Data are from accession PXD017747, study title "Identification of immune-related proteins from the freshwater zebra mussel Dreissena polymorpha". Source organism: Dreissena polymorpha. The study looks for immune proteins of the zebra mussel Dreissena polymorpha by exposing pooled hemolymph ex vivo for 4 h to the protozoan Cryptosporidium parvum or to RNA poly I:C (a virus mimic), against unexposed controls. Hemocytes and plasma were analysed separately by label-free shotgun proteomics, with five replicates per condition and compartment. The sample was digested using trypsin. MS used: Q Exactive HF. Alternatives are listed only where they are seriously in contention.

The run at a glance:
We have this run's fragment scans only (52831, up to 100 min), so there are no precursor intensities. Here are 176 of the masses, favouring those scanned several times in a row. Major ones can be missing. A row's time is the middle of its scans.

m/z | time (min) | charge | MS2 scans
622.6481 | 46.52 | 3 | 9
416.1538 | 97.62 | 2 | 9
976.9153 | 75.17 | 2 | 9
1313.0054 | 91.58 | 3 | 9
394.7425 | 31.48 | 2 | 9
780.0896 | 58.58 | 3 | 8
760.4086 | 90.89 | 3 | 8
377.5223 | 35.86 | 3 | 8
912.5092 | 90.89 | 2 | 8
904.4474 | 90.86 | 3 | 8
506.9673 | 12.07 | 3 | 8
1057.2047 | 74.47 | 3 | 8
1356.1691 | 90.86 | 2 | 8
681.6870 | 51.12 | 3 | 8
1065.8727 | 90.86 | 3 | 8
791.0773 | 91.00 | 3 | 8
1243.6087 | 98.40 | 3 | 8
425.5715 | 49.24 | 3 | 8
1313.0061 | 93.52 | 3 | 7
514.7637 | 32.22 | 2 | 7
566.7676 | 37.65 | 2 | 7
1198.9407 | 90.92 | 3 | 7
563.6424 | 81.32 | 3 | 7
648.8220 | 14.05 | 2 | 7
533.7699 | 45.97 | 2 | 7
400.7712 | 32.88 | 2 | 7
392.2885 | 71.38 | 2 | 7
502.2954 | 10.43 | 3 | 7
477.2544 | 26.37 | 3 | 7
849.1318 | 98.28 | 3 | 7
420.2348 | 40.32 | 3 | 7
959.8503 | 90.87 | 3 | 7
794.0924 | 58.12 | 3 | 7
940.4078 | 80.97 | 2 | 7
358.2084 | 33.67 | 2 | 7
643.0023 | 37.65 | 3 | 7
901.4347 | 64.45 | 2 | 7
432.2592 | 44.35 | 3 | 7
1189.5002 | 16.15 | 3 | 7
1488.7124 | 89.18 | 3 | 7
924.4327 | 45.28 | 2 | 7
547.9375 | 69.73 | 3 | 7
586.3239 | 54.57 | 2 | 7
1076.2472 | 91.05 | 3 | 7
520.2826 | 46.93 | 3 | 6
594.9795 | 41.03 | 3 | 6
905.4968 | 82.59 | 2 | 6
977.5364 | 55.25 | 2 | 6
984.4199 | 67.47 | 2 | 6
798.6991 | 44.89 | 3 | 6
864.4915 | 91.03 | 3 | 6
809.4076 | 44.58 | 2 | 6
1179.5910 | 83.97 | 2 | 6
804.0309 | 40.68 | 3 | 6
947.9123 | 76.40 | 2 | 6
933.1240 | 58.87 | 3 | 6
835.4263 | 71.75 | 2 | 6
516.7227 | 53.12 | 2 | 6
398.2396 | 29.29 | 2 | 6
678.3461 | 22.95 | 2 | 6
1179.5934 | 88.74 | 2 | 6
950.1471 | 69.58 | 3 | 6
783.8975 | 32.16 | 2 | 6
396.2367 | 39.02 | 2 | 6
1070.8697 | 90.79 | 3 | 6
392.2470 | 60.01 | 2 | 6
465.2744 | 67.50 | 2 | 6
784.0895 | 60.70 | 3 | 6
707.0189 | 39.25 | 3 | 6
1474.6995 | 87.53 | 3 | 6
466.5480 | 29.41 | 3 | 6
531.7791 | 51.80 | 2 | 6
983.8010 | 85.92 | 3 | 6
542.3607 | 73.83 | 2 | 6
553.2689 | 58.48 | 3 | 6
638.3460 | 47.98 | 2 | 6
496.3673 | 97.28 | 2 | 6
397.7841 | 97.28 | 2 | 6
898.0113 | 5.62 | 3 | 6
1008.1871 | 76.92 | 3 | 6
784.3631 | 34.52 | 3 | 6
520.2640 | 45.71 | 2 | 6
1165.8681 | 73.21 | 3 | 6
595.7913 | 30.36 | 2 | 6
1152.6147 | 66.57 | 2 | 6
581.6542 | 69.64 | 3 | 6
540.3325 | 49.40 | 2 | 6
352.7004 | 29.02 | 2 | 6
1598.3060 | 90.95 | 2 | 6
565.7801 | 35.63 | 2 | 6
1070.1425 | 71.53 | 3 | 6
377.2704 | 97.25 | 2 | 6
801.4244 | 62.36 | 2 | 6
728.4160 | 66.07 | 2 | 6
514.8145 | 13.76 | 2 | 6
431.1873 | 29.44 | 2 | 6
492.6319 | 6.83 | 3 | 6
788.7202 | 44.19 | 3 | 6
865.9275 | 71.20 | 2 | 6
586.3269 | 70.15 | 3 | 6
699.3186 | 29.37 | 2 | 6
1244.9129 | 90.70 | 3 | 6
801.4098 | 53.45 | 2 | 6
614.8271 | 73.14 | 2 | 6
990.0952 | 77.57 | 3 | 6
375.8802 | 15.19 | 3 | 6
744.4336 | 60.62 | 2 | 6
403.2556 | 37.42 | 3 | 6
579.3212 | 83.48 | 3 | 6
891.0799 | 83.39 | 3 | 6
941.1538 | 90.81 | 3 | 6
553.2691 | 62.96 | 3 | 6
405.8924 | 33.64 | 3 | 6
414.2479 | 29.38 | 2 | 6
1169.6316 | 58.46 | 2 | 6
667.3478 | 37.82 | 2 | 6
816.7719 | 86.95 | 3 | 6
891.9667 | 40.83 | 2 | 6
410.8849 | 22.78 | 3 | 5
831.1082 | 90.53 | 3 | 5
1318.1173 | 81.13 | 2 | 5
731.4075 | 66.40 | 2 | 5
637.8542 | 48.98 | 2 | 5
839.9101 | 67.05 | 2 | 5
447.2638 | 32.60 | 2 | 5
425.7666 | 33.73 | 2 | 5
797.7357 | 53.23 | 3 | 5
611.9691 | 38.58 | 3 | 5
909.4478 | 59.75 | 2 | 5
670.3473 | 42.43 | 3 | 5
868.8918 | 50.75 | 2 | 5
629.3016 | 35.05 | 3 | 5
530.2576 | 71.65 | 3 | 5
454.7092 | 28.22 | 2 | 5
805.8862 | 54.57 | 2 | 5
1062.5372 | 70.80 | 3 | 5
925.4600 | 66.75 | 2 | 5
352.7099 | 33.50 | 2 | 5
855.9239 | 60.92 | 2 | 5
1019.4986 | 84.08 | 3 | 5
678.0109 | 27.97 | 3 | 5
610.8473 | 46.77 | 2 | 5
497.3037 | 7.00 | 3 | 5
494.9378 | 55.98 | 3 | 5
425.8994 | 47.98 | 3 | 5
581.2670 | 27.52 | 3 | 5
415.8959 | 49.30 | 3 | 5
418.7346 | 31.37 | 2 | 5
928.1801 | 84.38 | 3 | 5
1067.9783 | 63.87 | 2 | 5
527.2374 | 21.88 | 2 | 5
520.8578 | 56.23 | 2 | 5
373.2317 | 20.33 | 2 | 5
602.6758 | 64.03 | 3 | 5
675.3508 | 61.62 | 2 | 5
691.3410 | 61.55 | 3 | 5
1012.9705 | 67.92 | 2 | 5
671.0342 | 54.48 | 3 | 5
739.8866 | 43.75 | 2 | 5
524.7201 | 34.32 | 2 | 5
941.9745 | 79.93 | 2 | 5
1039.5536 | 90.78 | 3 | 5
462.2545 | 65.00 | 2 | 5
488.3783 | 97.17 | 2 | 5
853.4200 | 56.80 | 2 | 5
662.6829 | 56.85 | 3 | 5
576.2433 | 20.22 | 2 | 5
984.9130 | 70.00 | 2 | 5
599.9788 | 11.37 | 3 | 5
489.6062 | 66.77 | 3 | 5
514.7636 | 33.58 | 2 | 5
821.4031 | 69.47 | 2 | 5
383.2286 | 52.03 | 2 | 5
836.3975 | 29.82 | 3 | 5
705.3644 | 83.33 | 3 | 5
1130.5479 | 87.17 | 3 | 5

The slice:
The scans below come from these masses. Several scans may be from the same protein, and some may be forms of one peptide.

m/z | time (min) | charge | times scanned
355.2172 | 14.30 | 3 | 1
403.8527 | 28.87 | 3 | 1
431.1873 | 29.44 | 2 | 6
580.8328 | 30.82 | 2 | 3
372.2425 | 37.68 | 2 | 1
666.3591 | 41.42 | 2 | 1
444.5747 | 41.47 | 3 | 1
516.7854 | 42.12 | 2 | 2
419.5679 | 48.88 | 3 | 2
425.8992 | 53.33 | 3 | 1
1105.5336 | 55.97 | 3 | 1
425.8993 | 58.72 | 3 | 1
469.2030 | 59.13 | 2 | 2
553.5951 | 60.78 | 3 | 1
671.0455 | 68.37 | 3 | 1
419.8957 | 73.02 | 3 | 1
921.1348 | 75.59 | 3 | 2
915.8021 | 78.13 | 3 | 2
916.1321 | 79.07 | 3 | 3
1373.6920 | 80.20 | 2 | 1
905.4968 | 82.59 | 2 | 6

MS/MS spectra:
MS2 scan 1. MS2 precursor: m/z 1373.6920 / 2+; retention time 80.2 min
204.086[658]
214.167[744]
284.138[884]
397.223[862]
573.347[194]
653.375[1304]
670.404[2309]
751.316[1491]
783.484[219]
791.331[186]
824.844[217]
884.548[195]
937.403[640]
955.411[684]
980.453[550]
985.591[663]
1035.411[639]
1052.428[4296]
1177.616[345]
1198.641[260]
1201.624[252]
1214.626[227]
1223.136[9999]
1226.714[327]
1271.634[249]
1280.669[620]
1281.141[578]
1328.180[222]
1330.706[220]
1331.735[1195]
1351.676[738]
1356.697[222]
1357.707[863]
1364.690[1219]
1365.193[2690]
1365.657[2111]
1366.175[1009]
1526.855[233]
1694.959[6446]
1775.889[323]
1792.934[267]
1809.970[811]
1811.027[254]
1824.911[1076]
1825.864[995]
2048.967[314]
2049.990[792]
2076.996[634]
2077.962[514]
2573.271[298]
ID: WN[+0.9840]GYC[+57.0215]VRDPASNVQITTIPWIVR
Certainty: firm, 98%
Other candidates: none in contention
Source protein: Uncharacterized protein (DPMN_037637, A0A9D4RQ01)
Fragment annotation:
| m/z | ion |
|---|---|
| 1223.136 | y21²⁺ |
| 1694.959 | y15 |
| 1052.428 | b8 |
| 1365.193 | parent-NH3²⁺ |
| 670.404 | y5 |
| 653.375 | y5-NH3 |
| 1364.690 | parent-H2O²⁺ |
| 284.138 | int(PW) |
| 397.223 | int(IPW) |
| 1809.970 | y16 |
| 985.591 | y8 |
| 937.403 | b7 |
| 1035.411 | b8-NH3 |
| 2076.996 | b18 |
| 1280.669 | y22²⁺ |
| 1226.714 | y10 |
| 1792.934 | y16-NH3 |
| 1271.634 | y22-H2O²⁺ |
| 1526.855 | y13 |
| 1214.626 | y21-NH3²⁺ |
| 783.484 | y6 |
| 884.548 | y7 |
| 573.347 | y4 |

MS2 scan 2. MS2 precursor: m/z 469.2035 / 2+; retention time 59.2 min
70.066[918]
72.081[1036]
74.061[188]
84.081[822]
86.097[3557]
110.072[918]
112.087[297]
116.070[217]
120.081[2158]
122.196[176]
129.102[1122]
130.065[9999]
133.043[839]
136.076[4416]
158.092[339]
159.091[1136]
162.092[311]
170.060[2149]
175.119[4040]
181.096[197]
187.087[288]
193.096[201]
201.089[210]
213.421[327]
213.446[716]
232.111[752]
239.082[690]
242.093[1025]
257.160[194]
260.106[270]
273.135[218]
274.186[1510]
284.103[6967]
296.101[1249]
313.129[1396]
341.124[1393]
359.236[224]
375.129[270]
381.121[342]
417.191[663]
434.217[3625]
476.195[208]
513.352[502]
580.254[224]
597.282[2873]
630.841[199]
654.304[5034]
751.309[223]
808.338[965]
ID: WN[-17.0265]GYC[+57.0215]VR
Certainty: fair, 75%
Other candidates: none in contention
Source protein: Uncharacterized protein (DPMN_037637, A0A9D4RQ01), if the peptide is right
Fragment annotation:
| m/z | ion |
|---|---|
| 284.103 | b2 |
| 654.304 | y5 |
| 136.076 | imm(Y) |
| 175.119 | y1 |
| 434.217 | y3 |
| 597.282 | y4 |
| 274.186 | y2 |
| 313.129 | a3 |
| 341.124 | b3 |
| 159.091 | imm(W) |
| 72.081 | imm(V) |
| 133.043 | imm(C(cam)) |
| 232.111 | int(C[+57.0215]V-CO) |
| 417.191 | y3-NH3 |
| 381.121 | int(GYC[+57.0215]) |
| 158.092 | y1-NH3 |
| 112.087 | imm(R-NH3) |
| 260.106 | int(C[+57.0215]V) |
| 580.254 | y4-NH3 |
| 751.309 | y6 |
| 257.160 | y2-NH3 |

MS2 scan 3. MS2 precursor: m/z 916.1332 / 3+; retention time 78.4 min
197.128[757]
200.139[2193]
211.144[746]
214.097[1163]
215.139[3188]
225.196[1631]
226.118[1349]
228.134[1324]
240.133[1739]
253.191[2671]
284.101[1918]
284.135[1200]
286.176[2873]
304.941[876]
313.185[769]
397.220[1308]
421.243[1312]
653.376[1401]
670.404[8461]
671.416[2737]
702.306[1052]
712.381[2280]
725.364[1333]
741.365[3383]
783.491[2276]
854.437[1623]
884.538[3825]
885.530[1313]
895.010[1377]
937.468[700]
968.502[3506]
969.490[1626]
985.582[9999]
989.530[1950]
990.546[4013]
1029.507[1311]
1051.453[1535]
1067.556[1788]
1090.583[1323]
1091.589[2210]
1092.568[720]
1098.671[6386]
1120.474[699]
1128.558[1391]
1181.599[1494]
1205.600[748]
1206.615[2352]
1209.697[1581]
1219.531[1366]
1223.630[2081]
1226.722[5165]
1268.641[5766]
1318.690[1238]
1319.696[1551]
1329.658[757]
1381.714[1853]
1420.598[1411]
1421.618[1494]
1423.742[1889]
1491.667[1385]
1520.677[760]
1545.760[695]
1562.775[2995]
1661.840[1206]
Same neutral mass as scan 1, at another charge, but 2 min earlier. A modification may sit on another residue here, which would move the fragments between the two sites. The peaks in common include that scan's y5, y6, y7, y8 and y10.
ID: WNGYC[+57.0215]VRDPASN[+0.9840]VQITTIPWIVR
Certainty: fair, 80%
Other candidates: none in contention
Source protein: Uncharacterized protein (DPMN_037637, A0A9D4RQ01), if the peptide is right
Fragment annotation:
| m/z | ion |
|---|---|
| 985.582 | y8 |
| 670.404 | y5 |
| 1098.671 | y9 |
| 1226.722 | y10 |
| 884.538 | y7 |
| 783.491 | y6 |
| 1223.630 | y21²⁺ |
| 284.101 | b2-NH3 |
| 1209.697 | y10-NH3 |
| 1051.453 | b8 |
| 1421.618 | b12 |
| 653.376 | y5-NH3 |
| 1219.531 | b10 |
| 702.306 | b12-H2O²⁺ |
| 1520.677 | b13 |

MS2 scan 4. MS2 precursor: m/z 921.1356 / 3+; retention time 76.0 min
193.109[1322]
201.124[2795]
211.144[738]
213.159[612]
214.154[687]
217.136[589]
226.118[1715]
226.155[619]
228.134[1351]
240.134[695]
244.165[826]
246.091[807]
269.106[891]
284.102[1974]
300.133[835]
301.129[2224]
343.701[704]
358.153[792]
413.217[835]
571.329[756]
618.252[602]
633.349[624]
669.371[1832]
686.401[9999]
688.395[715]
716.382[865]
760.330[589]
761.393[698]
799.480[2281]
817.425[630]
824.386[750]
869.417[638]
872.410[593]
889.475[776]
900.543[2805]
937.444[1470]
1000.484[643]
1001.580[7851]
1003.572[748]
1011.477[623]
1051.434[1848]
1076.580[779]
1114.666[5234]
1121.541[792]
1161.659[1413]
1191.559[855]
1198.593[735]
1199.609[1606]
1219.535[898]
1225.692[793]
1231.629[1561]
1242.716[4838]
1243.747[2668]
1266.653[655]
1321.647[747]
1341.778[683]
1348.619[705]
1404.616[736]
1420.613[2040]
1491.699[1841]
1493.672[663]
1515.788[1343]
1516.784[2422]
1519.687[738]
ID: WNGYC[+57.0215]VRDPASNVQITTIPW[+15.9949]IVR
Certainty: fair, 65%
Other candidates: WNGYC[+57.0215]VRDPASNVQITTIP[+15.9949]WIVR (speculative, 10%)
Localization is not certain.
Source protein: Uncharacterized protein (DPMN_037637, A0A9D4RQ01), if the peptide is right
Fragment annotation, assuming the first:
| m/z | ion |
|---|---|
| 686.401 | y5 |
| 1001.580 | y8 |
| 1114.666 | y9 |
| 1242.716 | y10 |
| 900.543 | y7 |
| 799.480 | y6 |
| 301.129 | b2 |
| 1420.613 | b12 |
| 284.102 | b2-NH3 |
| 1051.434 | b8 |
| 669.371 | y5-NH3 |
| 228.134 | int(VQ) |
| 1219.535 | b10 |
| 300.133 | int(PW[+15.9949]) |
| 413.217 | int(IPW[+15.9949]) |
| 1225.692 | y10-NH3 |
| 358.153 | b3 |
| 824.386 | b14²⁺ |
| 211.144 | int(IP) |
| 1519.687 | b13 |
| 343.701 | y5²⁺ |
| 1341.778 | y11 |
| 213.159 | int(IV) |
| 872.410 | b15-NH3²⁺ |
| 760.330 | b13²⁺ |

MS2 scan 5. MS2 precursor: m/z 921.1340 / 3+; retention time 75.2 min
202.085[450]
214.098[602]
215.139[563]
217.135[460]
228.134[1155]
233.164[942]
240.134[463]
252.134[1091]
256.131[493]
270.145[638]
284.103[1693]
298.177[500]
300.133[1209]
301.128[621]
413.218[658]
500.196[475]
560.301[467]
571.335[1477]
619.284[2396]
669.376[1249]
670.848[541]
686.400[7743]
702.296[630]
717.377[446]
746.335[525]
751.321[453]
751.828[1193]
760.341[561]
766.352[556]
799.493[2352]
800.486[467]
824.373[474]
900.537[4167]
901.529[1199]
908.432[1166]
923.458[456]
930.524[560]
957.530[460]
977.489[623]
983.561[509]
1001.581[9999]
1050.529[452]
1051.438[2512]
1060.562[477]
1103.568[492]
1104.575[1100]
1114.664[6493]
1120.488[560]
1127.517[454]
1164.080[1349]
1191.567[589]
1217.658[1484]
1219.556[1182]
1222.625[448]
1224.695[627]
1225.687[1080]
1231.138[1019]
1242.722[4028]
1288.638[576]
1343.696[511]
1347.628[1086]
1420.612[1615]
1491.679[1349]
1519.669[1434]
ID: WNGYC[+57.0215]VRDPASNVQITTIPW[+15.9949]IVR
Certainty: speculative, 35%
Other candidates: none in contention
Source protein: Uncharacterized protein (DPMN_037637, A0A9D4RQ01), if the peptide is right
Fragment annotation:
| m/z | ion |
|---|---|
| 1001.581 | y8 |
| 686.400 | y5 |
| 1114.664 | y9 |
| 900.537 | y7 |
| 1242.722 | y10 |
| 1051.438 | b8 |
| 799.493 | y6 |
| 284.103 | b2-NH3 |
| 1420.612 | b12 |
| 571.335 | y4-H2O |
| 1519.669 | b13 |
| 1491.679 | a13 |
| 669.376 | y5-NH3 |
| 300.133 | int(PW[+15.9949]) |
| 751.828 | b13-NH3²⁺ |
| 228.134 | int(VQ) |
| 1225.687 | y10-NH3 |
| 1231.138 | y21²⁺ |
| 413.218 | int(IPW[+15.9949]) |
| 702.296 | b12-NH3²⁺ |
| 1224.695 | y10-H2O |
| 301.128 | b2 |
| 215.139 | int(IT) |
| 760.341 | b13²⁺ |
| 983.561 | y8-H2O |
| 256.131 | int(PAS) |
| 824.373 | b14²⁺ |
| 202.085 | int(SN) |
| 1222.625 | y21-NH3²⁺ |

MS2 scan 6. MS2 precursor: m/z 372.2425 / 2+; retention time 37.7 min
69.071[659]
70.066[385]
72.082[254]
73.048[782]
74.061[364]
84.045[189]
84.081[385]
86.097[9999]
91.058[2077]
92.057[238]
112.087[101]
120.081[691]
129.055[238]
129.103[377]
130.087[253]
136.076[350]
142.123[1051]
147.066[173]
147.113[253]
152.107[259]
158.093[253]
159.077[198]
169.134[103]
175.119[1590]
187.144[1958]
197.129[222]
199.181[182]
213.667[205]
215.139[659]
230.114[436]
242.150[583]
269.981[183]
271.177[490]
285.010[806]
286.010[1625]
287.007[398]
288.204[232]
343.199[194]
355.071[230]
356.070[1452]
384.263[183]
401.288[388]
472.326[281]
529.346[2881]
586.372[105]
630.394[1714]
ID: ITGALLR
Certainty: firm, 99%
Other candidates: none in contention
Source protein: Uncharacterized protein (DPMN_096577, A0A9D4R4L2)
Fragment annotation:
| m/z | ion |
|---|---|
| 86.097 | imm(L/I) |
| 529.346 | y5 |
| 187.144 | a2 |
| 630.394 | y6 |
| 175.119 | y1 |
| 215.139 | b2 |
| 242.150 | int(GAL) |
| 271.177 | y2-NH3 |
| 230.114 | int(TGA) |
| 401.288 | y3 |
| 74.061 | imm(T) |
| 472.326 | y4 |
| 158.093 | y1-NH3 |
| 288.204 | y2 |
| 197.129 | b2-H2O |
| 159.077 | int(TG) |
| 343.199 | b4 |
| 384.263 | y3-NH3 |
| 112.087 | imm(R-NH3) |

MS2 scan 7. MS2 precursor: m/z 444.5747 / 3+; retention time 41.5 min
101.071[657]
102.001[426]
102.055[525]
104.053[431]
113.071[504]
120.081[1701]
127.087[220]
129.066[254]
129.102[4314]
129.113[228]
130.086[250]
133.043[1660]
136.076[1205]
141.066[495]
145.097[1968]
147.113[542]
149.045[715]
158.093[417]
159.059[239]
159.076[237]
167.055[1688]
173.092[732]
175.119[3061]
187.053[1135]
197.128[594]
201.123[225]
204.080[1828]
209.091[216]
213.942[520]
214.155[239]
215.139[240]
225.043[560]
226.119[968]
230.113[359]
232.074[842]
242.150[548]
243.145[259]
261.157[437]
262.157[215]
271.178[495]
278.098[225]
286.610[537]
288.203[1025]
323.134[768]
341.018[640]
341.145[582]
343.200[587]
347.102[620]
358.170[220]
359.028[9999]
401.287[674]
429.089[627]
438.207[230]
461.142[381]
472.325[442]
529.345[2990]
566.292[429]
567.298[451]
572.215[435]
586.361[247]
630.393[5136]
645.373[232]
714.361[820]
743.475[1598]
Against scan 6, the neutral mass is about 588.23 Da heavier. Recurring here: scan 6's y1, y2, y3, y4, y5 and y6.
ID: C[+57.0215]ADNKITGALLR
Certainty: firm, 99%
Other candidates: none in contention
Source protein: Uncharacterized protein (DPMN_096577, A0A9D4R4L2)
Fragment annotation:
| m/z | ion |
|---|---|
| 630.393 | y6 |
| 175.119 | y1 |
| 529.345 | y5 |
| 204.080 | a2 |
| 133.043 | a1 |
| 743.475 | y7 |
| 288.203 | y2 |
| 232.074 | b2 |
| 401.287 | y3 |
| 347.102 | b3 |
| 343.200 | int(ITGA) |
| 242.150 | int(GAL) |
| 286.610 | b5-NH3²⁺ |
| 271.178 | y2-NH3 |
| 472.325 | y4 |
| 572.215 | b5-NH3 |
| 158.093 | y1-NH3 |
| 461.142 | b4 |
| 230.113 | int(TGA) |
| 129.113 | imm(R) |
| 358.170 | int(DNK) |

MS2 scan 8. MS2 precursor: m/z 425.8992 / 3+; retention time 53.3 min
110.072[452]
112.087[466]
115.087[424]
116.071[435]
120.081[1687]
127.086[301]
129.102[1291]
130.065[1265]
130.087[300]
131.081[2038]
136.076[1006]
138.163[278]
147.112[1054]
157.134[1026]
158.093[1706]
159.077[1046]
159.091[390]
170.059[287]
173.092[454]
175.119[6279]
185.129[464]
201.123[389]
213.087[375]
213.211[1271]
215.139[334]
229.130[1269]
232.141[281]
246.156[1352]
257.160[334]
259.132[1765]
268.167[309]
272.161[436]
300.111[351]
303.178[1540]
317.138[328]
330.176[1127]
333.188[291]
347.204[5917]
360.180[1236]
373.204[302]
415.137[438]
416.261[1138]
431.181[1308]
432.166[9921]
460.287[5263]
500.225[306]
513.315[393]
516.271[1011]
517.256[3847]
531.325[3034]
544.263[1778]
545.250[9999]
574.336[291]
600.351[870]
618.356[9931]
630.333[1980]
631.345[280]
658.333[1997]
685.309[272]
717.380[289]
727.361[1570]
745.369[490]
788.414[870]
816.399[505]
ID: C[+57.0215]RN[+0.9840]IISALTAR
Certainty: firm, 99%
Other candidates: none in contention
Source protein: Uncharacterized protein (DPMN_037637, A0A9D4RQ01)
Fragment annotation:
| m/z | ion |
|---|---|
| 545.250 | b4 |
| 618.356 | y6 |
| 432.166 | b3 |
| 175.119 | y1 |
| 347.204 | y3 |
| 460.287 | y4 |
| 517.256 | a4 |
| 531.325 | y5 |
| 131.081 | int(SA-CO) |
| 658.333 | b5 |
| 158.093 | y1-NH3 |
| 727.361 | b6-H2O |
| 246.156 | y2 |
| 229.130 | y2-NH3 |
| 330.176 | y3-NH3 |
| 159.077 | int(SA) |
| 157.134 | int(AL-CO) |
| 600.351 | y6-H2O |
| 788.414 | a7 |
| 816.399 | b7 |
| 745.369 | b6 |
| 112.087 | imm(R-NH3) |
| 185.129 | int(AL) |
| 173.092 | int(TA) |
| 415.137 | b3-NH3 |
| 272.161 | int(ISA) |
| 513.315 | y5-H2O |
| 201.123 | int(IS) |
| 300.111 | b2-NH3 |
| 215.139 | int(LT) |
| 257.160 | y5-H2O²⁺ |
| 317.138 | b2 |

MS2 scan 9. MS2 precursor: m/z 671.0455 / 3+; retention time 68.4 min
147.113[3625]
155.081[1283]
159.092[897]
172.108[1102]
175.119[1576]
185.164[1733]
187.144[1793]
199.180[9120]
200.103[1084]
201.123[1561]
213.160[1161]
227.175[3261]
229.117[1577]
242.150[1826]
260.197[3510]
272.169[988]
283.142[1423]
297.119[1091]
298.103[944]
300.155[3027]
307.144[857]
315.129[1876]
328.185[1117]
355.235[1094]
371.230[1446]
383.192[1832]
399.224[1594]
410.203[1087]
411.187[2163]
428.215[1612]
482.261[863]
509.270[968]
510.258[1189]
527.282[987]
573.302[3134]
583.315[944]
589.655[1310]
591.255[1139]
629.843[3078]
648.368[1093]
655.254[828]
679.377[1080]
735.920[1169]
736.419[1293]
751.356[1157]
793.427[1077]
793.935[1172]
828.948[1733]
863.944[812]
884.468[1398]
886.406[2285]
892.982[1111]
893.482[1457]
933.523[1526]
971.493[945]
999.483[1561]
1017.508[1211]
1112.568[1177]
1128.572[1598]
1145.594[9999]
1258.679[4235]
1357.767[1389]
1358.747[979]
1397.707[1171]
ID: LLQADLVLPDREPYQLK
Certainty: firm, 99%
Other candidates: none in contention
Source protein: Suppressor of G2 allele of SKP1 (DPMN_103865, A0A9D4H8V2)
Fragment annotation:
| m/z | ion |
|---|---|
| 1145.594 | y9 |
| 199.180 | a2 |
| 1258.679 | y10 |
| 147.113 | y1 |
| 260.197 | y2 |
| 227.175 | b2 |
| 573.302 | y9²⁺ |
| 629.843 | y10²⁺ |
| 300.155 | int(ADL) |
| 315.129 | int(QAD) |
| 242.150 | int(LQ) |
| 185.164 | int(LV-CO) |
| 828.948 | y14²⁺ |
| 428.215 | int(LQAD) |
| 1128.572 | y9-NH3 |
| 399.224 | int(ADLV) |
| 229.117 | int(DL) |
| 201.123 | int(DL-CO) |
| 933.523 | y7 |
| 893.482 | y15²⁺ 13C |
| 371.230 | y3-NH3 |
| 884.468 | y15-NH3²⁺ |
| 736.419 | b7-NH3 |
| 793.935 | y13²⁺ 13C |
| 735.920 | y12²⁺ |
| 213.160 | int(LV) |
| 328.185 | int(DLV) |
| 892.982 | y15²⁺ |
| 172.108 | int(QA-CO) |
| 355.235 | b3 |
| 648.368 | y5 |
| 200.103 | int(QA) |
| 679.377 | y11²⁺ |
| 793.427 | y13²⁺ |

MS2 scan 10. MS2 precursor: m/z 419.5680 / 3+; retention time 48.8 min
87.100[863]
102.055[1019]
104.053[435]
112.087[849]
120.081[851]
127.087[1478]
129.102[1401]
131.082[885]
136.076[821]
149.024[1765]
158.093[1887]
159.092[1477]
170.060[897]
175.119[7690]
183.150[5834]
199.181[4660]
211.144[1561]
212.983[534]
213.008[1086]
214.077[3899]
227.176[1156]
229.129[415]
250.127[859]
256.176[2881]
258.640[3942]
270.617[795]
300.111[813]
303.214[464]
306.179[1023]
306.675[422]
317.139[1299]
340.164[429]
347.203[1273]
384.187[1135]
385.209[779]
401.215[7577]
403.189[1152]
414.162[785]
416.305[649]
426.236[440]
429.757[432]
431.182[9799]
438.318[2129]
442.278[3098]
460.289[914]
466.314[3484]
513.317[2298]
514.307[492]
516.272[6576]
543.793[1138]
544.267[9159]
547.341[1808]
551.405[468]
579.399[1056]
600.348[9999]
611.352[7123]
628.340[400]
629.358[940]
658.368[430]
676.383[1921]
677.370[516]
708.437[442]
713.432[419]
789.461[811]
ID: C[+57.0215]RNIIS[-18.0106]ALTAR
Certainty: tentative, 40%
Other candidates: C[+57.0215]RNIISALT[-18.0106]AR (speculative, 15%)
Localization is not certain.
Source protein: Uncharacterized protein (DPMN_037637, A0A9D4RQ01), if the peptide is right
Fragment annotation, assuming the first:
| m/z | ion |
|---|---|
| 600.348 | y6 |
| 431.182 | b3 |
| 544.267 | b4 |
| 175.119 | y1 |
| 516.272 | a4 |
| 442.278 | y4-H2O |
| 513.317 | y5-H2O |
| 158.093 | y1-NH3 |
| 317.139 | b2 |
| 347.203 | y3 |
| 403.189 | a3 |
| 460.289 | y4 |
| 112.087 | imm(R-NH3) |
| 300.111 | b2-NH3 |
| 713.432 | y7 |
| 229.129 | y2-NH3 |

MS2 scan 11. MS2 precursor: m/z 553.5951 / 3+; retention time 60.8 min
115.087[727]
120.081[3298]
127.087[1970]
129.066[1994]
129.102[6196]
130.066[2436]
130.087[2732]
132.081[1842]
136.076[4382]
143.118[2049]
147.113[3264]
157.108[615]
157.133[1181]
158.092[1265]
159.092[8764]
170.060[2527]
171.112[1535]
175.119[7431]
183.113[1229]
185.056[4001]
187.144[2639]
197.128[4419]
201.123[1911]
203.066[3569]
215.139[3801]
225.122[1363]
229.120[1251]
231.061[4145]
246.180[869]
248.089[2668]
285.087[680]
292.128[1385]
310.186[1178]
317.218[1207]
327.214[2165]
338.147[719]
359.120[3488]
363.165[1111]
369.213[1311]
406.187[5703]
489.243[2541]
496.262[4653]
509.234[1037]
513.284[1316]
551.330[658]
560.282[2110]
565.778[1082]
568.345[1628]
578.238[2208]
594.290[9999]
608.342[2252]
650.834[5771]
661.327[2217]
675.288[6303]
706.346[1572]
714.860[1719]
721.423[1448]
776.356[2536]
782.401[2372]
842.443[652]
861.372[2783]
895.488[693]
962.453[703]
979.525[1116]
ID: DDQLGLRWPGDC[+57.0215]AR
Certainty: firm, 99%
Other candidates: none in contention
Source protein: Uncharacterized protein (DPMN_037637, A0A9D4RQ01)
Fragment annotation:
| m/z | ion |
|---|---|
| 594.290 | y10²⁺ |
| 159.092 | imm(W) |
| 175.119 | y1 |
| 675.288 | y6 |
| 650.834 | y11²⁺ |
| 406.187 | y3 |
| 231.061 | b2 |
| 203.066 | a2 |
| 359.120 | b3 |
| 861.372 | y7 |
| 578.238 | y5 |
| 327.214 | int(GLR) |
| 143.118 | int(LG-CO) |
| 714.860 | y12²⁺ |
| 706.346 | y12-NH3²⁺ |
| 171.112 | int(LG) |
| 158.092 | y1-NH3 |
| 565.778 | y9²⁺ |
| 509.234 | y8²⁺ |
| 338.147 | y6²⁺ |
| 157.108 | y1-H2O |

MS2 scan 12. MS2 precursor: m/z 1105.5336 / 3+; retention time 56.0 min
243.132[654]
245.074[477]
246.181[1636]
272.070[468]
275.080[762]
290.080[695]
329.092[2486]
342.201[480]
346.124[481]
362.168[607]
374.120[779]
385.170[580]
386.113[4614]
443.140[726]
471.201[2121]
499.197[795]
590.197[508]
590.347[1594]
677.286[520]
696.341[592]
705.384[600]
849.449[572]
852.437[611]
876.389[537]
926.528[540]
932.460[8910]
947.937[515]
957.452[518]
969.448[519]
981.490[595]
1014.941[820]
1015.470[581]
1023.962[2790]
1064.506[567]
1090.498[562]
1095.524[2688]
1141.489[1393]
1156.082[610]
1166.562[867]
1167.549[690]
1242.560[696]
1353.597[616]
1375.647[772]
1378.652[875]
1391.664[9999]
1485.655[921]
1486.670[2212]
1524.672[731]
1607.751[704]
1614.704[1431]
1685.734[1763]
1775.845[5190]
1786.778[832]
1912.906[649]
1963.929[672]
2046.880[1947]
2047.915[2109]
ID: VLESEDEEAALTLHPATDPQAYPTSAHYTR with an M+2 precursor
Certainty: good, 90%
Other candidates: none in contention
Source protein: Suppressor of G2 allele of SKP1 (DPMN_103865, A0A9D4H8V2)
Fragment annotation:
| m/z | ion |
|---|---|
| 1391.664 | y12 |
| 932.460 | y8 |
| 1775.845 | y16 |
| 1095.524 | y9 |
| 1166.562 | y10 |
| 374.120 | int(EDE) |
| 1607.751 | y14 |
| 1912.906 | y17 |
| 1156.082 | y21²⁺ |
| 696.341 | y12²⁺ |
| 385.170 | int(PATD) |
| 346.124 | int(ESE) |
| 342.201 | b3 |

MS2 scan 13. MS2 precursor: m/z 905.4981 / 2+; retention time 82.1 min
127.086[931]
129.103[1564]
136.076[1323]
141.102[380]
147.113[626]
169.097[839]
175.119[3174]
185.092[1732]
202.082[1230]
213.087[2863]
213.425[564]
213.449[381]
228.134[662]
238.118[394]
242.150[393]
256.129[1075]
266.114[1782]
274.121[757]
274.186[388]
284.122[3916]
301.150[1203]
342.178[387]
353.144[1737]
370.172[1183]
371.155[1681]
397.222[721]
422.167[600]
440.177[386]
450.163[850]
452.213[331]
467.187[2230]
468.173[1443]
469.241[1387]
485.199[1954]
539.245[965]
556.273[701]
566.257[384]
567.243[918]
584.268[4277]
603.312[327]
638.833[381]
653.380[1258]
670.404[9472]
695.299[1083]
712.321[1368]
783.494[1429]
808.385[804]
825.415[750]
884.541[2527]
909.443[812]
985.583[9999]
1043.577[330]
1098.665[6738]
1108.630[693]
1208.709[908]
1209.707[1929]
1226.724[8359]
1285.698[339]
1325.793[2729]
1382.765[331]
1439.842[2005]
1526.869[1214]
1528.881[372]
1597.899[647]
Relative to scan 1, this peptide measures about 936.39 Da lighter. Recurring here: that scan's y5, y6, y7, y8, y10 and y13.
ID: DPASNVQITTIPWIVR
Certainty: firm, 99%
Other candidates: none in contention
Source protein: Uncharacterized protein (DPMN_037637, A0A9D4RQ01)
Fragment annotation:
| m/z | ion |
|---|---|
| 985.583 | y8 |
| 670.404 | y5 |
| 1226.724 | y10 |
| 1098.665 | y9 |
| 584.268 | b6 |
| 284.122 | b3 |
| 175.119 | y1 |
| 213.087 | b2 |
| 1325.793 | y11 |
| 884.541 | y7 |
| 467.187 | b5-H2O |
| 1439.842 | y12 |
| 485.199 | b5 |
| 1209.707 | y10-NH3 |
| 266.114 | b3-H2O |
| 353.144 | b4-H2O |
| 185.092 | a2 |
| 371.155 | b4 |
| 468.173 | b5-NH3 |
| 783.494 | y6 |
| 469.241 | int(PASNV) |
| 712.321 | b7 |
| 653.380 | y5-NH3 |
| 202.082 | int(SN) |
| 1526.869 | y13 |
| 301.150 | int(SNV) |
| 370.172 | int(PASN) |
| 695.299 | b7-NH3 |
| 256.129 | a3 |
| 567.243 | b6-NH3 |
| 1208.709 | y10-H2O |
| 169.097 | int(PA) |
| 909.443 | b9-NH3 |
| 808.385 | b8-NH3 |
| 825.415 | b8 |
| 397.222 | int(IPW) |
| 556.273 | a6 |
| 228.134 | int(VQ) |
| 1597.899 | y14 |
| 242.150 | int(QI) |
| 274.186 | y2 |
| 342.178 | int(NVQ) |
| 566.257 | b6-H2O |
| 141.102 | int(PA-CO) |

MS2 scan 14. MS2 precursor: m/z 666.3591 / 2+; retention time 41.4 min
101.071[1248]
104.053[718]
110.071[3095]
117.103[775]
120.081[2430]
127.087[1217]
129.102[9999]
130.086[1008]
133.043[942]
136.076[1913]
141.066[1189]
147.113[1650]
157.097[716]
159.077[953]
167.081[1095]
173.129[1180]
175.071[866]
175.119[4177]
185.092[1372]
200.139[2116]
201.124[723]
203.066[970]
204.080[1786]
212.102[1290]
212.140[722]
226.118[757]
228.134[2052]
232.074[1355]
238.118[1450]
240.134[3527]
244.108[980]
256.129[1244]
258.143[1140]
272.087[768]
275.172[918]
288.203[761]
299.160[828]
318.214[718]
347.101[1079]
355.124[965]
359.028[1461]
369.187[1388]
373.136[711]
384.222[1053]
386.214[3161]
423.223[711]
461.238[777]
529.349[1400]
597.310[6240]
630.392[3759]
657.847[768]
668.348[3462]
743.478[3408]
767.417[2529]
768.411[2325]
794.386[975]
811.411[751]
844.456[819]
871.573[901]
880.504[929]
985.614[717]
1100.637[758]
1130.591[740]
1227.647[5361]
The same neutral mass as scan 7, in a different charge state and at about the same time. Shared peaks include that scan's b2, b3, y1, y2, y5, y6 and y7.
ID: C[+57.0215]ADNKITGALLR
Certainty: firm, 99%
Other candidates: none in contention
Source protein: Uncharacterized protein (DPMN_096577, A0A9D4R4L2)
Fragment annotation:
| m/z | ion |
|---|---|
| 175.119 | y1 |
| 630.392 | y6 |
| 743.478 | y7 |
| 204.080 | a2 |
| 529.349 | y5 |
| 232.074 | b2 |
| 347.101 | b3 |
| 133.043 | a1 |
| 871.573 | y8 |
| 657.847 | parent-NH3²⁺ |
| 288.203 | y2 |
| 1100.637 | y10 |
| 985.614 | y9 |

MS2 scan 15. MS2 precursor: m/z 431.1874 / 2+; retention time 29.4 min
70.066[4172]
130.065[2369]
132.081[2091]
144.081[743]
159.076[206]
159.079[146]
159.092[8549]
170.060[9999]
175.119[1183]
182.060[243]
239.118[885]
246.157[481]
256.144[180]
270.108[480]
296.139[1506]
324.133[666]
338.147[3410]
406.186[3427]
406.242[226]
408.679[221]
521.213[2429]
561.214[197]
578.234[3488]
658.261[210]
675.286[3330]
Relative to scan 11, this peptide measures about 797.40 Da lighter. Recurring here: scan 11's y1, y3, y5, y6 and y6²⁺.
ID: WPGDC[+57.0215]AR
Certainty: firm, 99%
Other candidates: none in contention
Source protein: Uncharacterized protein (DPMN_037637, A0A9D4RQ01)
Fragment annotation:
| m/z | ion |
|---|---|
| 159.092 | imm(W) |
| 70.066 | imm(P) |
| 578.234 | y5 |
| 406.186 | y3 |
| 338.147 | y6²⁺ |
| 675.286 | y6 |
| 521.213 | y4 |
| 175.119 | y1 |
| 246.157 | y2 |
| 270.108 | int(PGD) |
| 658.261 | y6-NH3 |
| 256.144 | a2 |

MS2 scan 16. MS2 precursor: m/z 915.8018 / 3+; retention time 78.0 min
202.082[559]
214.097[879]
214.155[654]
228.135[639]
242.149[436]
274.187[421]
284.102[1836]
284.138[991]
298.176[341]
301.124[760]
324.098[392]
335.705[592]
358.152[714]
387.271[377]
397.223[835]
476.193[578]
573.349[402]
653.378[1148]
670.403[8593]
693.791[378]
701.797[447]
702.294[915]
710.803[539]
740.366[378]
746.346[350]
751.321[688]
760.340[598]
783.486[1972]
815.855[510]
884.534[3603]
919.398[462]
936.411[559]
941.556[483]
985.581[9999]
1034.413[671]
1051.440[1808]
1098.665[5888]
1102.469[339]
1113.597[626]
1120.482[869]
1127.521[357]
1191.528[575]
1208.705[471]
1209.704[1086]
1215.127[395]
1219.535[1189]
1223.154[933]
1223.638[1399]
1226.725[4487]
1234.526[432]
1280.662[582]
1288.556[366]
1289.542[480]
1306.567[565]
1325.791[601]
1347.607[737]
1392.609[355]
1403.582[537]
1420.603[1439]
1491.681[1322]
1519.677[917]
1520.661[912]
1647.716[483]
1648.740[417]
Relative to scan 1, this peptide measures about 0.99 Da lighter. Recurring here: scan 1's y4, y5, y6, y7, y8 and y10. Shifted by that mass: that scan's b7 to 936.411, b8 to 1051.440.
ID: WNGYC[+57.0215]VRDPASNVQITTIPWIVR
Certainty: firm, 99%
Other candidates: none in contention
Source protein: Uncharacterized protein (DPMN_037637, A0A9D4RQ01)
Fragment annotation:
| m/z | ion |
|---|---|
| 985.581 | y8 |
| 670.403 | y5 |
| 1098.665 | y9 |
| 1226.725 | y10 |
| 884.534 | y7 |
| 783.486 | y6 |
| 284.102 | b2-NH3 |
| 1051.440 | b8 |
| 1420.603 | b12 |
| 1491.681 | a13 |
| 1219.535 | b10 |
| 653.378 | y5-NH3 |
| 1209.704 | y10-NH3 |
| 284.138 | int(PW) |
| 1519.677 | b13 |
| 702.294 | b12-NH3²⁺ |
| 397.223 | int(IPW) |
| 358.152 | b3 |
| 1034.413 | b8-NH3 |
| 214.155 | int(QI-CO) |
| 228.135 | int(VQ) |
| 1325.791 | y11 |
| 760.340 | b13²⁺ |
| 335.705 | y5²⁺ |
| 1191.528 | a10 |
| 1306.567 | b11 |
| 936.411 | b7 |
| 202.082 | int(SN) |
| 710.803 | b12²⁺ |
| 1403.582 | b12-NH3 |
| 815.855 | b14-NH3²⁺ |
| 1647.716 | b14 |
| 1289.542 | b11-NH3 |
| 1208.705 | y10-H2O |
| 701.797 | b12-H2O²⁺ |
| 242.149 | int(QI) |
| 274.187 | y2 |
| 573.349 | y4 |
| 387.271 | y3 |
| 1288.556 | b11-H2O |
| 1392.609 | a12 |

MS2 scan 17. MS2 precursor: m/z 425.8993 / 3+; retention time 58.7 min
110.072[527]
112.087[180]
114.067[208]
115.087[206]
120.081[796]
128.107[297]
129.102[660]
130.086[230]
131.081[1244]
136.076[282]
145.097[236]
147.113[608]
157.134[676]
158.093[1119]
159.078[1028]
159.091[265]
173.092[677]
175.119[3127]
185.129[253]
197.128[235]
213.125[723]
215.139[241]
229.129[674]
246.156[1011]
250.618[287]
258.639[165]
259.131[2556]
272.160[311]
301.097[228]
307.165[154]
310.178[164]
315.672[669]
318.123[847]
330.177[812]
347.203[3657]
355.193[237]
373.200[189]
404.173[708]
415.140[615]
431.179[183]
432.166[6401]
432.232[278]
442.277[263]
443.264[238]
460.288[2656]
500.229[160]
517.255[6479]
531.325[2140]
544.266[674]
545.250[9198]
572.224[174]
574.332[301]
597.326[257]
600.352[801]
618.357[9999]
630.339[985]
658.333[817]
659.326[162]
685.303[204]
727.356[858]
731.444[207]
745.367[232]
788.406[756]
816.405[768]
The same precursor as scan 8, but 5 min later. A modification may sit on another residue here, which would move the fragments between the two sites. Shared peaks include that scan's b6, b7, y1, y2, y3, y4, y5 and y6.
ID: C[+57.0215]R[+0.9840]NIISALTAR
Certainty: tentative, 55%
Other candidates: C[+57.0215]RN[+0.9840]IISALTAR (speculative, 35%)
Localization is not certain.
Source protein: Uncharacterized protein (DPMN_037637, A0A9D4RQ01)
Fragment annotation, assuming the first:
| m/z | ion |
|---|---|
| 618.357 | y6 |
| 545.250 | b4 |
| 517.255 | a4 |
| 432.166 | b3 |
| 347.203 | y3 |
| 175.119 | y1 |
| 460.288 | y4 |
| 531.325 | y5 |
| 131.081 | int(SA-CO) |
| 158.093 | y1-NH3 |
| 159.078 | int(SA) |
| 246.156 | y2 |
| 630.339 | a5 |
| 727.356 | b6-H2O |
| 318.123 | b2 |
| 658.333 | b5 |
| 330.177 | y3-NH3 |
| 600.352 | y6-H2O |
| 816.405 | b7 |
| 788.406 | a7 |
| 404.173 | a3 |
| 173.092 | int(TA) |
| 157.134 | int(AL-CO) |
| 229.129 | y2-NH3 |
| 415.140 | b3-NH3 |
| 272.160 | int(ISA) |
| 442.277 | y4-H2O |
| 185.129 | int(AL) |
| 215.139 | int(LT) |
| 443.264 | y4-NH3 |
| 145.097 | int(TA-CO) |
| 197.128 | int(LT-H2O) |
| 745.367 | b6 |
| 301.097 | b2-NH3 |
| 731.444 | y7 |
| 112.087 | imm(R-NH3) |

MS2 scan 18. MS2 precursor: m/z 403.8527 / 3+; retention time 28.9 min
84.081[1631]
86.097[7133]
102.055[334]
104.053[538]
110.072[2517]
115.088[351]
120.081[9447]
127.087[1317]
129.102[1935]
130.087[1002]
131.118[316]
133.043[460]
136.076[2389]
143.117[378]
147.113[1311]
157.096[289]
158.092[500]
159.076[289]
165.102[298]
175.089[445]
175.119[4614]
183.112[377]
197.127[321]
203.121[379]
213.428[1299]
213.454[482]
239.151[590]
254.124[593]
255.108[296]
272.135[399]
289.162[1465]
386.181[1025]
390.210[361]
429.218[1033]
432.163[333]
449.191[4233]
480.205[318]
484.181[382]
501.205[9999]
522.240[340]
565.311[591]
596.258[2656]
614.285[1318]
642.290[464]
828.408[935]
ID: NRDDIFC[+57.0215]NR
Certainty: firm, 99%
Other candidates: none in contention
Source protein: Suppressor of G2 allele of SKP1 (DPMN_103865, A0A9D4H8V2)
Fragment annotation:
| m/z | ion |
|---|---|
| 501.205 | b4 |
| 120.081 | imm(F) |
| 86.097 | imm(L/I) |
| 175.119 | y1 |
| 449.191 | y3 |
| 596.258 | y4 |
| 289.162 | y2 |
| 614.285 | b5 |
| 386.181 | b3 |
| 254.124 | b2-NH3 |
| 158.092 | y1-NH3 |
| 133.043 | imm(C(cam)) |
| 272.135 | y2-NH3 |
| 484.181 | b4-NH3 |
| 432.163 | y3-NH3 |

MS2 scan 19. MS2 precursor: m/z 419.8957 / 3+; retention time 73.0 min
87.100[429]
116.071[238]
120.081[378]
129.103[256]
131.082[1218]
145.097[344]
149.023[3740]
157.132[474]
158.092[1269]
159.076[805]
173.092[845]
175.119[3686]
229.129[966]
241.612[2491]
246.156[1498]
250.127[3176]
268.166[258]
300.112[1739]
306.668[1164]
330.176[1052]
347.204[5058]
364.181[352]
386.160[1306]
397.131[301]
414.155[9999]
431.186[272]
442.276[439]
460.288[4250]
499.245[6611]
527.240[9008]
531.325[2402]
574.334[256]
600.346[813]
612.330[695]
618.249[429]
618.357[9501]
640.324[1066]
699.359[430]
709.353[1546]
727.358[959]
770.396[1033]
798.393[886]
Against scan 8, the neutral mass is about 18.01 Da lighter. The peaks in common include that scan's y1, y2, y3, y4, y5 and y6. Moved by the same mass: scan 8's b3 to 414.155, b4 to 527.240, b5 to 640.324, b6 to 727.358, b7 to 798.393.
ID: C[+39.9949]RNIISALTAR
Certainty: fair, 75%
Other candidates: none in contention
Source protein: Uncharacterized protein (DPMN_037637, A0A9D4RQ01), if the peptide is right
Fragment annotation:
| m/z | ion |
|---|---|
| 414.155 | b3 |
| 618.357 | y6 |
| 527.240 | b4 |
| 499.245 | a4 |
| 347.204 | y3 |
| 460.288 | y4 |
| 175.119 | y1 |
| 531.325 | y5 |
| 300.112 | b2 |
| 246.156 | y2 |
| 386.160 | a3 |
| 158.092 | y1-NH3 |
| 131.082 | int(SA-CO) |
| 640.324 | b5 |
| 330.176 | y3-NH3 |
| 770.396 | a7 |
| 229.129 | y2-NH3 |
| 727.358 | b6 |
| 798.393 | b7 |
| 173.092 | int(TA) |
| 600.346 | y6-H2O |
| 159.076 | int(SA) |
| 612.330 | a5 |
| 442.276 | y4-H2O |
| 699.359 | a6 |
| 364.181 | b6²⁺ |
| 145.097 | int(TA-CO) |
| 397.131 | b3-NH3 |

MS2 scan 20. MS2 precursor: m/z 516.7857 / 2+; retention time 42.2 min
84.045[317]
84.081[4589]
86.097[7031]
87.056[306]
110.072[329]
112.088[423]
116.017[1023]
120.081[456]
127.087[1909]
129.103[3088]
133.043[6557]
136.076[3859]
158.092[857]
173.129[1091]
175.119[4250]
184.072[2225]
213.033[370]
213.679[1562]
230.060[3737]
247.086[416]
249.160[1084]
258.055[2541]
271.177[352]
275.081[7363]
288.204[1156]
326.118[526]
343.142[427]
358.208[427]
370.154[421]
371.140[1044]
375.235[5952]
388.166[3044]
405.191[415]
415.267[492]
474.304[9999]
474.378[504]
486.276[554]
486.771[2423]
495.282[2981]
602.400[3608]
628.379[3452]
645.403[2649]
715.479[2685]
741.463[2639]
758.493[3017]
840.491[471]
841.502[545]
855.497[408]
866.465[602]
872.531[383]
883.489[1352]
ID: C[+57.0215]NLK[+43.0058]VSIR
Certainty: good, 90%
Other candidates: none in contention
Source protein: Uncharacterized protein (DPMN_037637, A0A9D4RQ01)
Fragment annotation:
| m/z | ion |
|---|---|
| 474.304 | y4 |
| 275.081 | b2 |
| 86.097 | imm(L/I) |
| 133.043 | a1 |
| 375.235 | y3 |
| 175.119 | y1 |
| 628.379 | y5-NH3 |
| 388.166 | b3 |
| 758.493 | y6 |
| 645.403 | y5 |
| 741.463 | y6-NH3 |
| 258.055 | b2-NH3 |
| 288.204 | y2 |
| 371.140 | b3-NH3 |
| 158.092 | y1-NH3 |
| 358.208 | y3-NH3 |
| 112.088 | imm(R-NH3) |
| 370.154 | b3-H2O |
| 247.086 | a2 |
| 872.531 | y7 |
| 271.177 | y2-NH3 |
| 87.056 | imm(N) |

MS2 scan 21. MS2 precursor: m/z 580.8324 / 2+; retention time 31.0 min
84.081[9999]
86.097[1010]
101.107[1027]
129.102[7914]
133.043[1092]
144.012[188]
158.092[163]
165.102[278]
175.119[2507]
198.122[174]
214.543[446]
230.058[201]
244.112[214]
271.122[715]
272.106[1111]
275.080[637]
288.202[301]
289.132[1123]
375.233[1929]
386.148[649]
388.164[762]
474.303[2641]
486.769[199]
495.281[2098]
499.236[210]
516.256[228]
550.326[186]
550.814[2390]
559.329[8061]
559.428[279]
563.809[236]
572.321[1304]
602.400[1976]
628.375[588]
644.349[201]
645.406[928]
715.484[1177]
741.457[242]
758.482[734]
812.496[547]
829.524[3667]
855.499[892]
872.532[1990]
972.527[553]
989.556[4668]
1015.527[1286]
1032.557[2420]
Against scan 20, this peptide measures about 128.09 Da heavier. Shared peaks include that scan's y1, y2, y3, y4, y5, y6 and y7. Shifted by that mass: scan 20's b3 to 516.256 (b4 here).
ID: KC[+57.0215]NLK[+43.0058]VSIR
Certainty: good, 90%
Other candidates: none in contention
Source protein: Uncharacterized protein (DPMN_037637, A0A9D4RQ01)
Fragment annotation:
| m/z | ion |
|---|---|
| 84.081 | imm(K-NH3) |
| 474.303 | y4 |
| 175.119 | y1 |
| 1032.557 | y8 |
| 872.532 | y7 |
| 375.233 | y3 |
| 572.321 | parent-NH3²⁺ |
| 1015.527 | y8-NH3 |
| 289.132 | b2 |
| 272.106 | b2-NH3 |
| 133.043 | imm(C(cam)) |
| 101.107 | a1 |
| 86.097 | imm(L/I) |
| 645.406 | y5 |
| 855.499 | y7-NH3 |
| 388.164 | int(C[+57.0215]NL) |
| 758.482 | y6 |
| 271.122 | b2-H2O |
| 386.148 | b3-NH3 |
| 628.375 | y5-NH3 |
| 288.202 | y2 |
| 741.457 | y6-NH3 |
| 516.256 | b4 |
| 499.236 | b4-NH3 |
| 158.092 | y1-NH3 |

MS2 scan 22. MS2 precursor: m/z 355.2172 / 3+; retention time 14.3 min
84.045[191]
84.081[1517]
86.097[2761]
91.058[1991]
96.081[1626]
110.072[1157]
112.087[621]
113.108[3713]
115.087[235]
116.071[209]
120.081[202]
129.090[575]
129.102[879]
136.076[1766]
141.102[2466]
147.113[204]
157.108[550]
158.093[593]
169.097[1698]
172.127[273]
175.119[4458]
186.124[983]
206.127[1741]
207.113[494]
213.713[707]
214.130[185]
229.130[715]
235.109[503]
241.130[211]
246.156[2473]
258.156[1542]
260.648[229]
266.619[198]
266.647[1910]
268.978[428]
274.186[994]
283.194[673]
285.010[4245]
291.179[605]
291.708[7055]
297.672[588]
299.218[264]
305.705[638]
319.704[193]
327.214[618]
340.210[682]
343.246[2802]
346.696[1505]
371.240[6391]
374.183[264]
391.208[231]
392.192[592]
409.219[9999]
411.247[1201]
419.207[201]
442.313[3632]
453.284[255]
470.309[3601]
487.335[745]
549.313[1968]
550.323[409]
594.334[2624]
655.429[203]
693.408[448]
ID: RTLVK[+57.0215]YAR
Certainty: good, 90%
Other candidates: none in contention
Source protein: Uncharacterized protein (DPMN_037637, A0A9D4RQ01)
Fragment annotation:
| m/z | ion |
|---|---|
| 409.219 | y3 |
| 371.240 | b3 |
| 175.119 | y1 |
| 442.313 | a4 |
| 470.309 | b4 |
| 343.246 | a3 |
| 86.097 | imm(L/I) |
| 594.334 | y4 |
| 246.156 | y2 |
| 136.076 | imm(Y) |
| 258.156 | b2 |
| 186.124 | b3²⁺ |
| 229.130 | y2-NH3 |
| 112.087 | imm(R-NH3) |
| 158.093 | y1-NH3 |
| 392.192 | y3-NH3 |
| 297.672 | y4²⁺ |
| 157.108 | y1-H2O |
| 235.109 | int(YA) |
| 207.113 | int(YA-CO) |
| 693.408 | y5 |
| 453.284 | b4-NH3 |
| 391.208 | y3-H2O |
| 241.130 | b2-NH3 |
| 655.429 | b5 |
| 319.704 | b5-NH3²⁺ |

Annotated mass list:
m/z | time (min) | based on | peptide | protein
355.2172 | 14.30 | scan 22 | RTLVK[+57.0215]YAR | Uncharacterized protein (A0A9D4RQ01)
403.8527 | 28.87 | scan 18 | NRDDIFC[+57.0215]NR | Suppressor of G2 allele of SKP1 (A0A9D4H8V2)
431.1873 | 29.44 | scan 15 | WPGDC[+57.0215]AR | Uncharacterized protein (A0A9D4RQ01)
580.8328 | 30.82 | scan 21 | KC[+57.0215]NLK[+43.0058]VSIR | Uncharacterized protein (A0A9D4RQ01)
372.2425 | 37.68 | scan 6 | ITGALLR | Uncharacterized protein (A0A9D4R4L2)
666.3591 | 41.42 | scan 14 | C[+57.0215]ADNKITGALLR | Uncharacterized protein (A0A9D4R4L2)
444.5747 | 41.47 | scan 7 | C[+57.0215]ADNKITGALLR | Uncharacterized protein (A0A9D4R4L2)
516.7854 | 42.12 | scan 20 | C[+57.0215]NLK[+43.0058]VSIR | Uncharacterized protein (A0A9D4RQ01)
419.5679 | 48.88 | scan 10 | C[+57.0215]RNIIS[-18.0106]ALTAR (only a guess) | Uncharacterized protein (A0A9D4RQ01), if the peptide is right
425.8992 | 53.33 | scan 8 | C[+57.0215]RN[+0.9840]IISALTAR | Uncharacterized protein (A0A9D4RQ01)
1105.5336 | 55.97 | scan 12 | VLESEDEEAALTLHPATDPQAYPTSAHYTR with an M+2 precursor | Suppressor of G2 allele of SKP1 (A0A9D4H8V2)
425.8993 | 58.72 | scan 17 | C[+57.0215]R[+0.9840]NIISALTAR (site uncertain) | Uncharacterized protein (A0A9D4RQ01)
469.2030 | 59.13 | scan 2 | WN[-17.0265]GYC[+57.0215]VR (uncertain) | Uncharacterized protein (A0A9D4RQ01), if the peptide is right
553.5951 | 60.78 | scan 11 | DDQLGLRWPGDC[+57.0215]AR | Uncharacterized protein (A0A9D4RQ01)
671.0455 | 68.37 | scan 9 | LLQADLVLPDREPYQLK | Suppressor of G2 allele of SKP1 (A0A9D4H8V2)
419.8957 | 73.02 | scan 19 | C[+39.9949]RNIISALTAR (uncertain) | Uncharacterized protein (A0A9D4RQ01), if the peptide is right
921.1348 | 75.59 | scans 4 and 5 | WNGYC[+57.0215]VRDPASNVQITTIPW[+15.9949]IVR (uncertain) | Uncharacterized protein (A0A9D4RQ01), if the peptide is right
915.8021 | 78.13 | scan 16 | WNGYC[+57.0215]VRDPASNVQITTIPWIVR | Uncharacterized protein (A0A9D4RQ01)
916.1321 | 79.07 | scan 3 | WNGYC[+57.0215]VRDPASN[+0.9840]VQITTIPWIVR (uncertain) | Uncharacterized protein (A0A9D4RQ01), if the peptide is right
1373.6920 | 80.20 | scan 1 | WN[+0.9840]GYC[+57.0215]VRDPASNVQITTIPWIVR | Uncharacterized protein (A0A9D4RQ01)
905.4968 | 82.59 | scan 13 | DPASNVQITTIPWIVR | Uncharacterized protein (A0A9D4RQ01)

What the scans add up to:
- Scans 1, 8, 11, 13, 15, 16, 17, 20, 21 and 22: 8 peptides of Uncharacterized protein (DPMN_037637, A0A9D4RQ01). These scans cover residues 36-89 and 94-104 of its 129 residues. Scans 2, 3, 4, 5, 10 and 19 may belong here too.
- Scans 6, 7 and 14: 2 peptides of Uncharacterized protein (DPMN_096577, A0A9D4R4L2). These scans cover residues 57-68 of its 171 residues.
- Scans 9, 12 and 18: 3 peptides of Suppressor of G2 allele of SKP1 (DPMN_103865, A0A9D4H8V2). These scans cover residues 34-42, 194-210 and 246-275 of its 357 residues.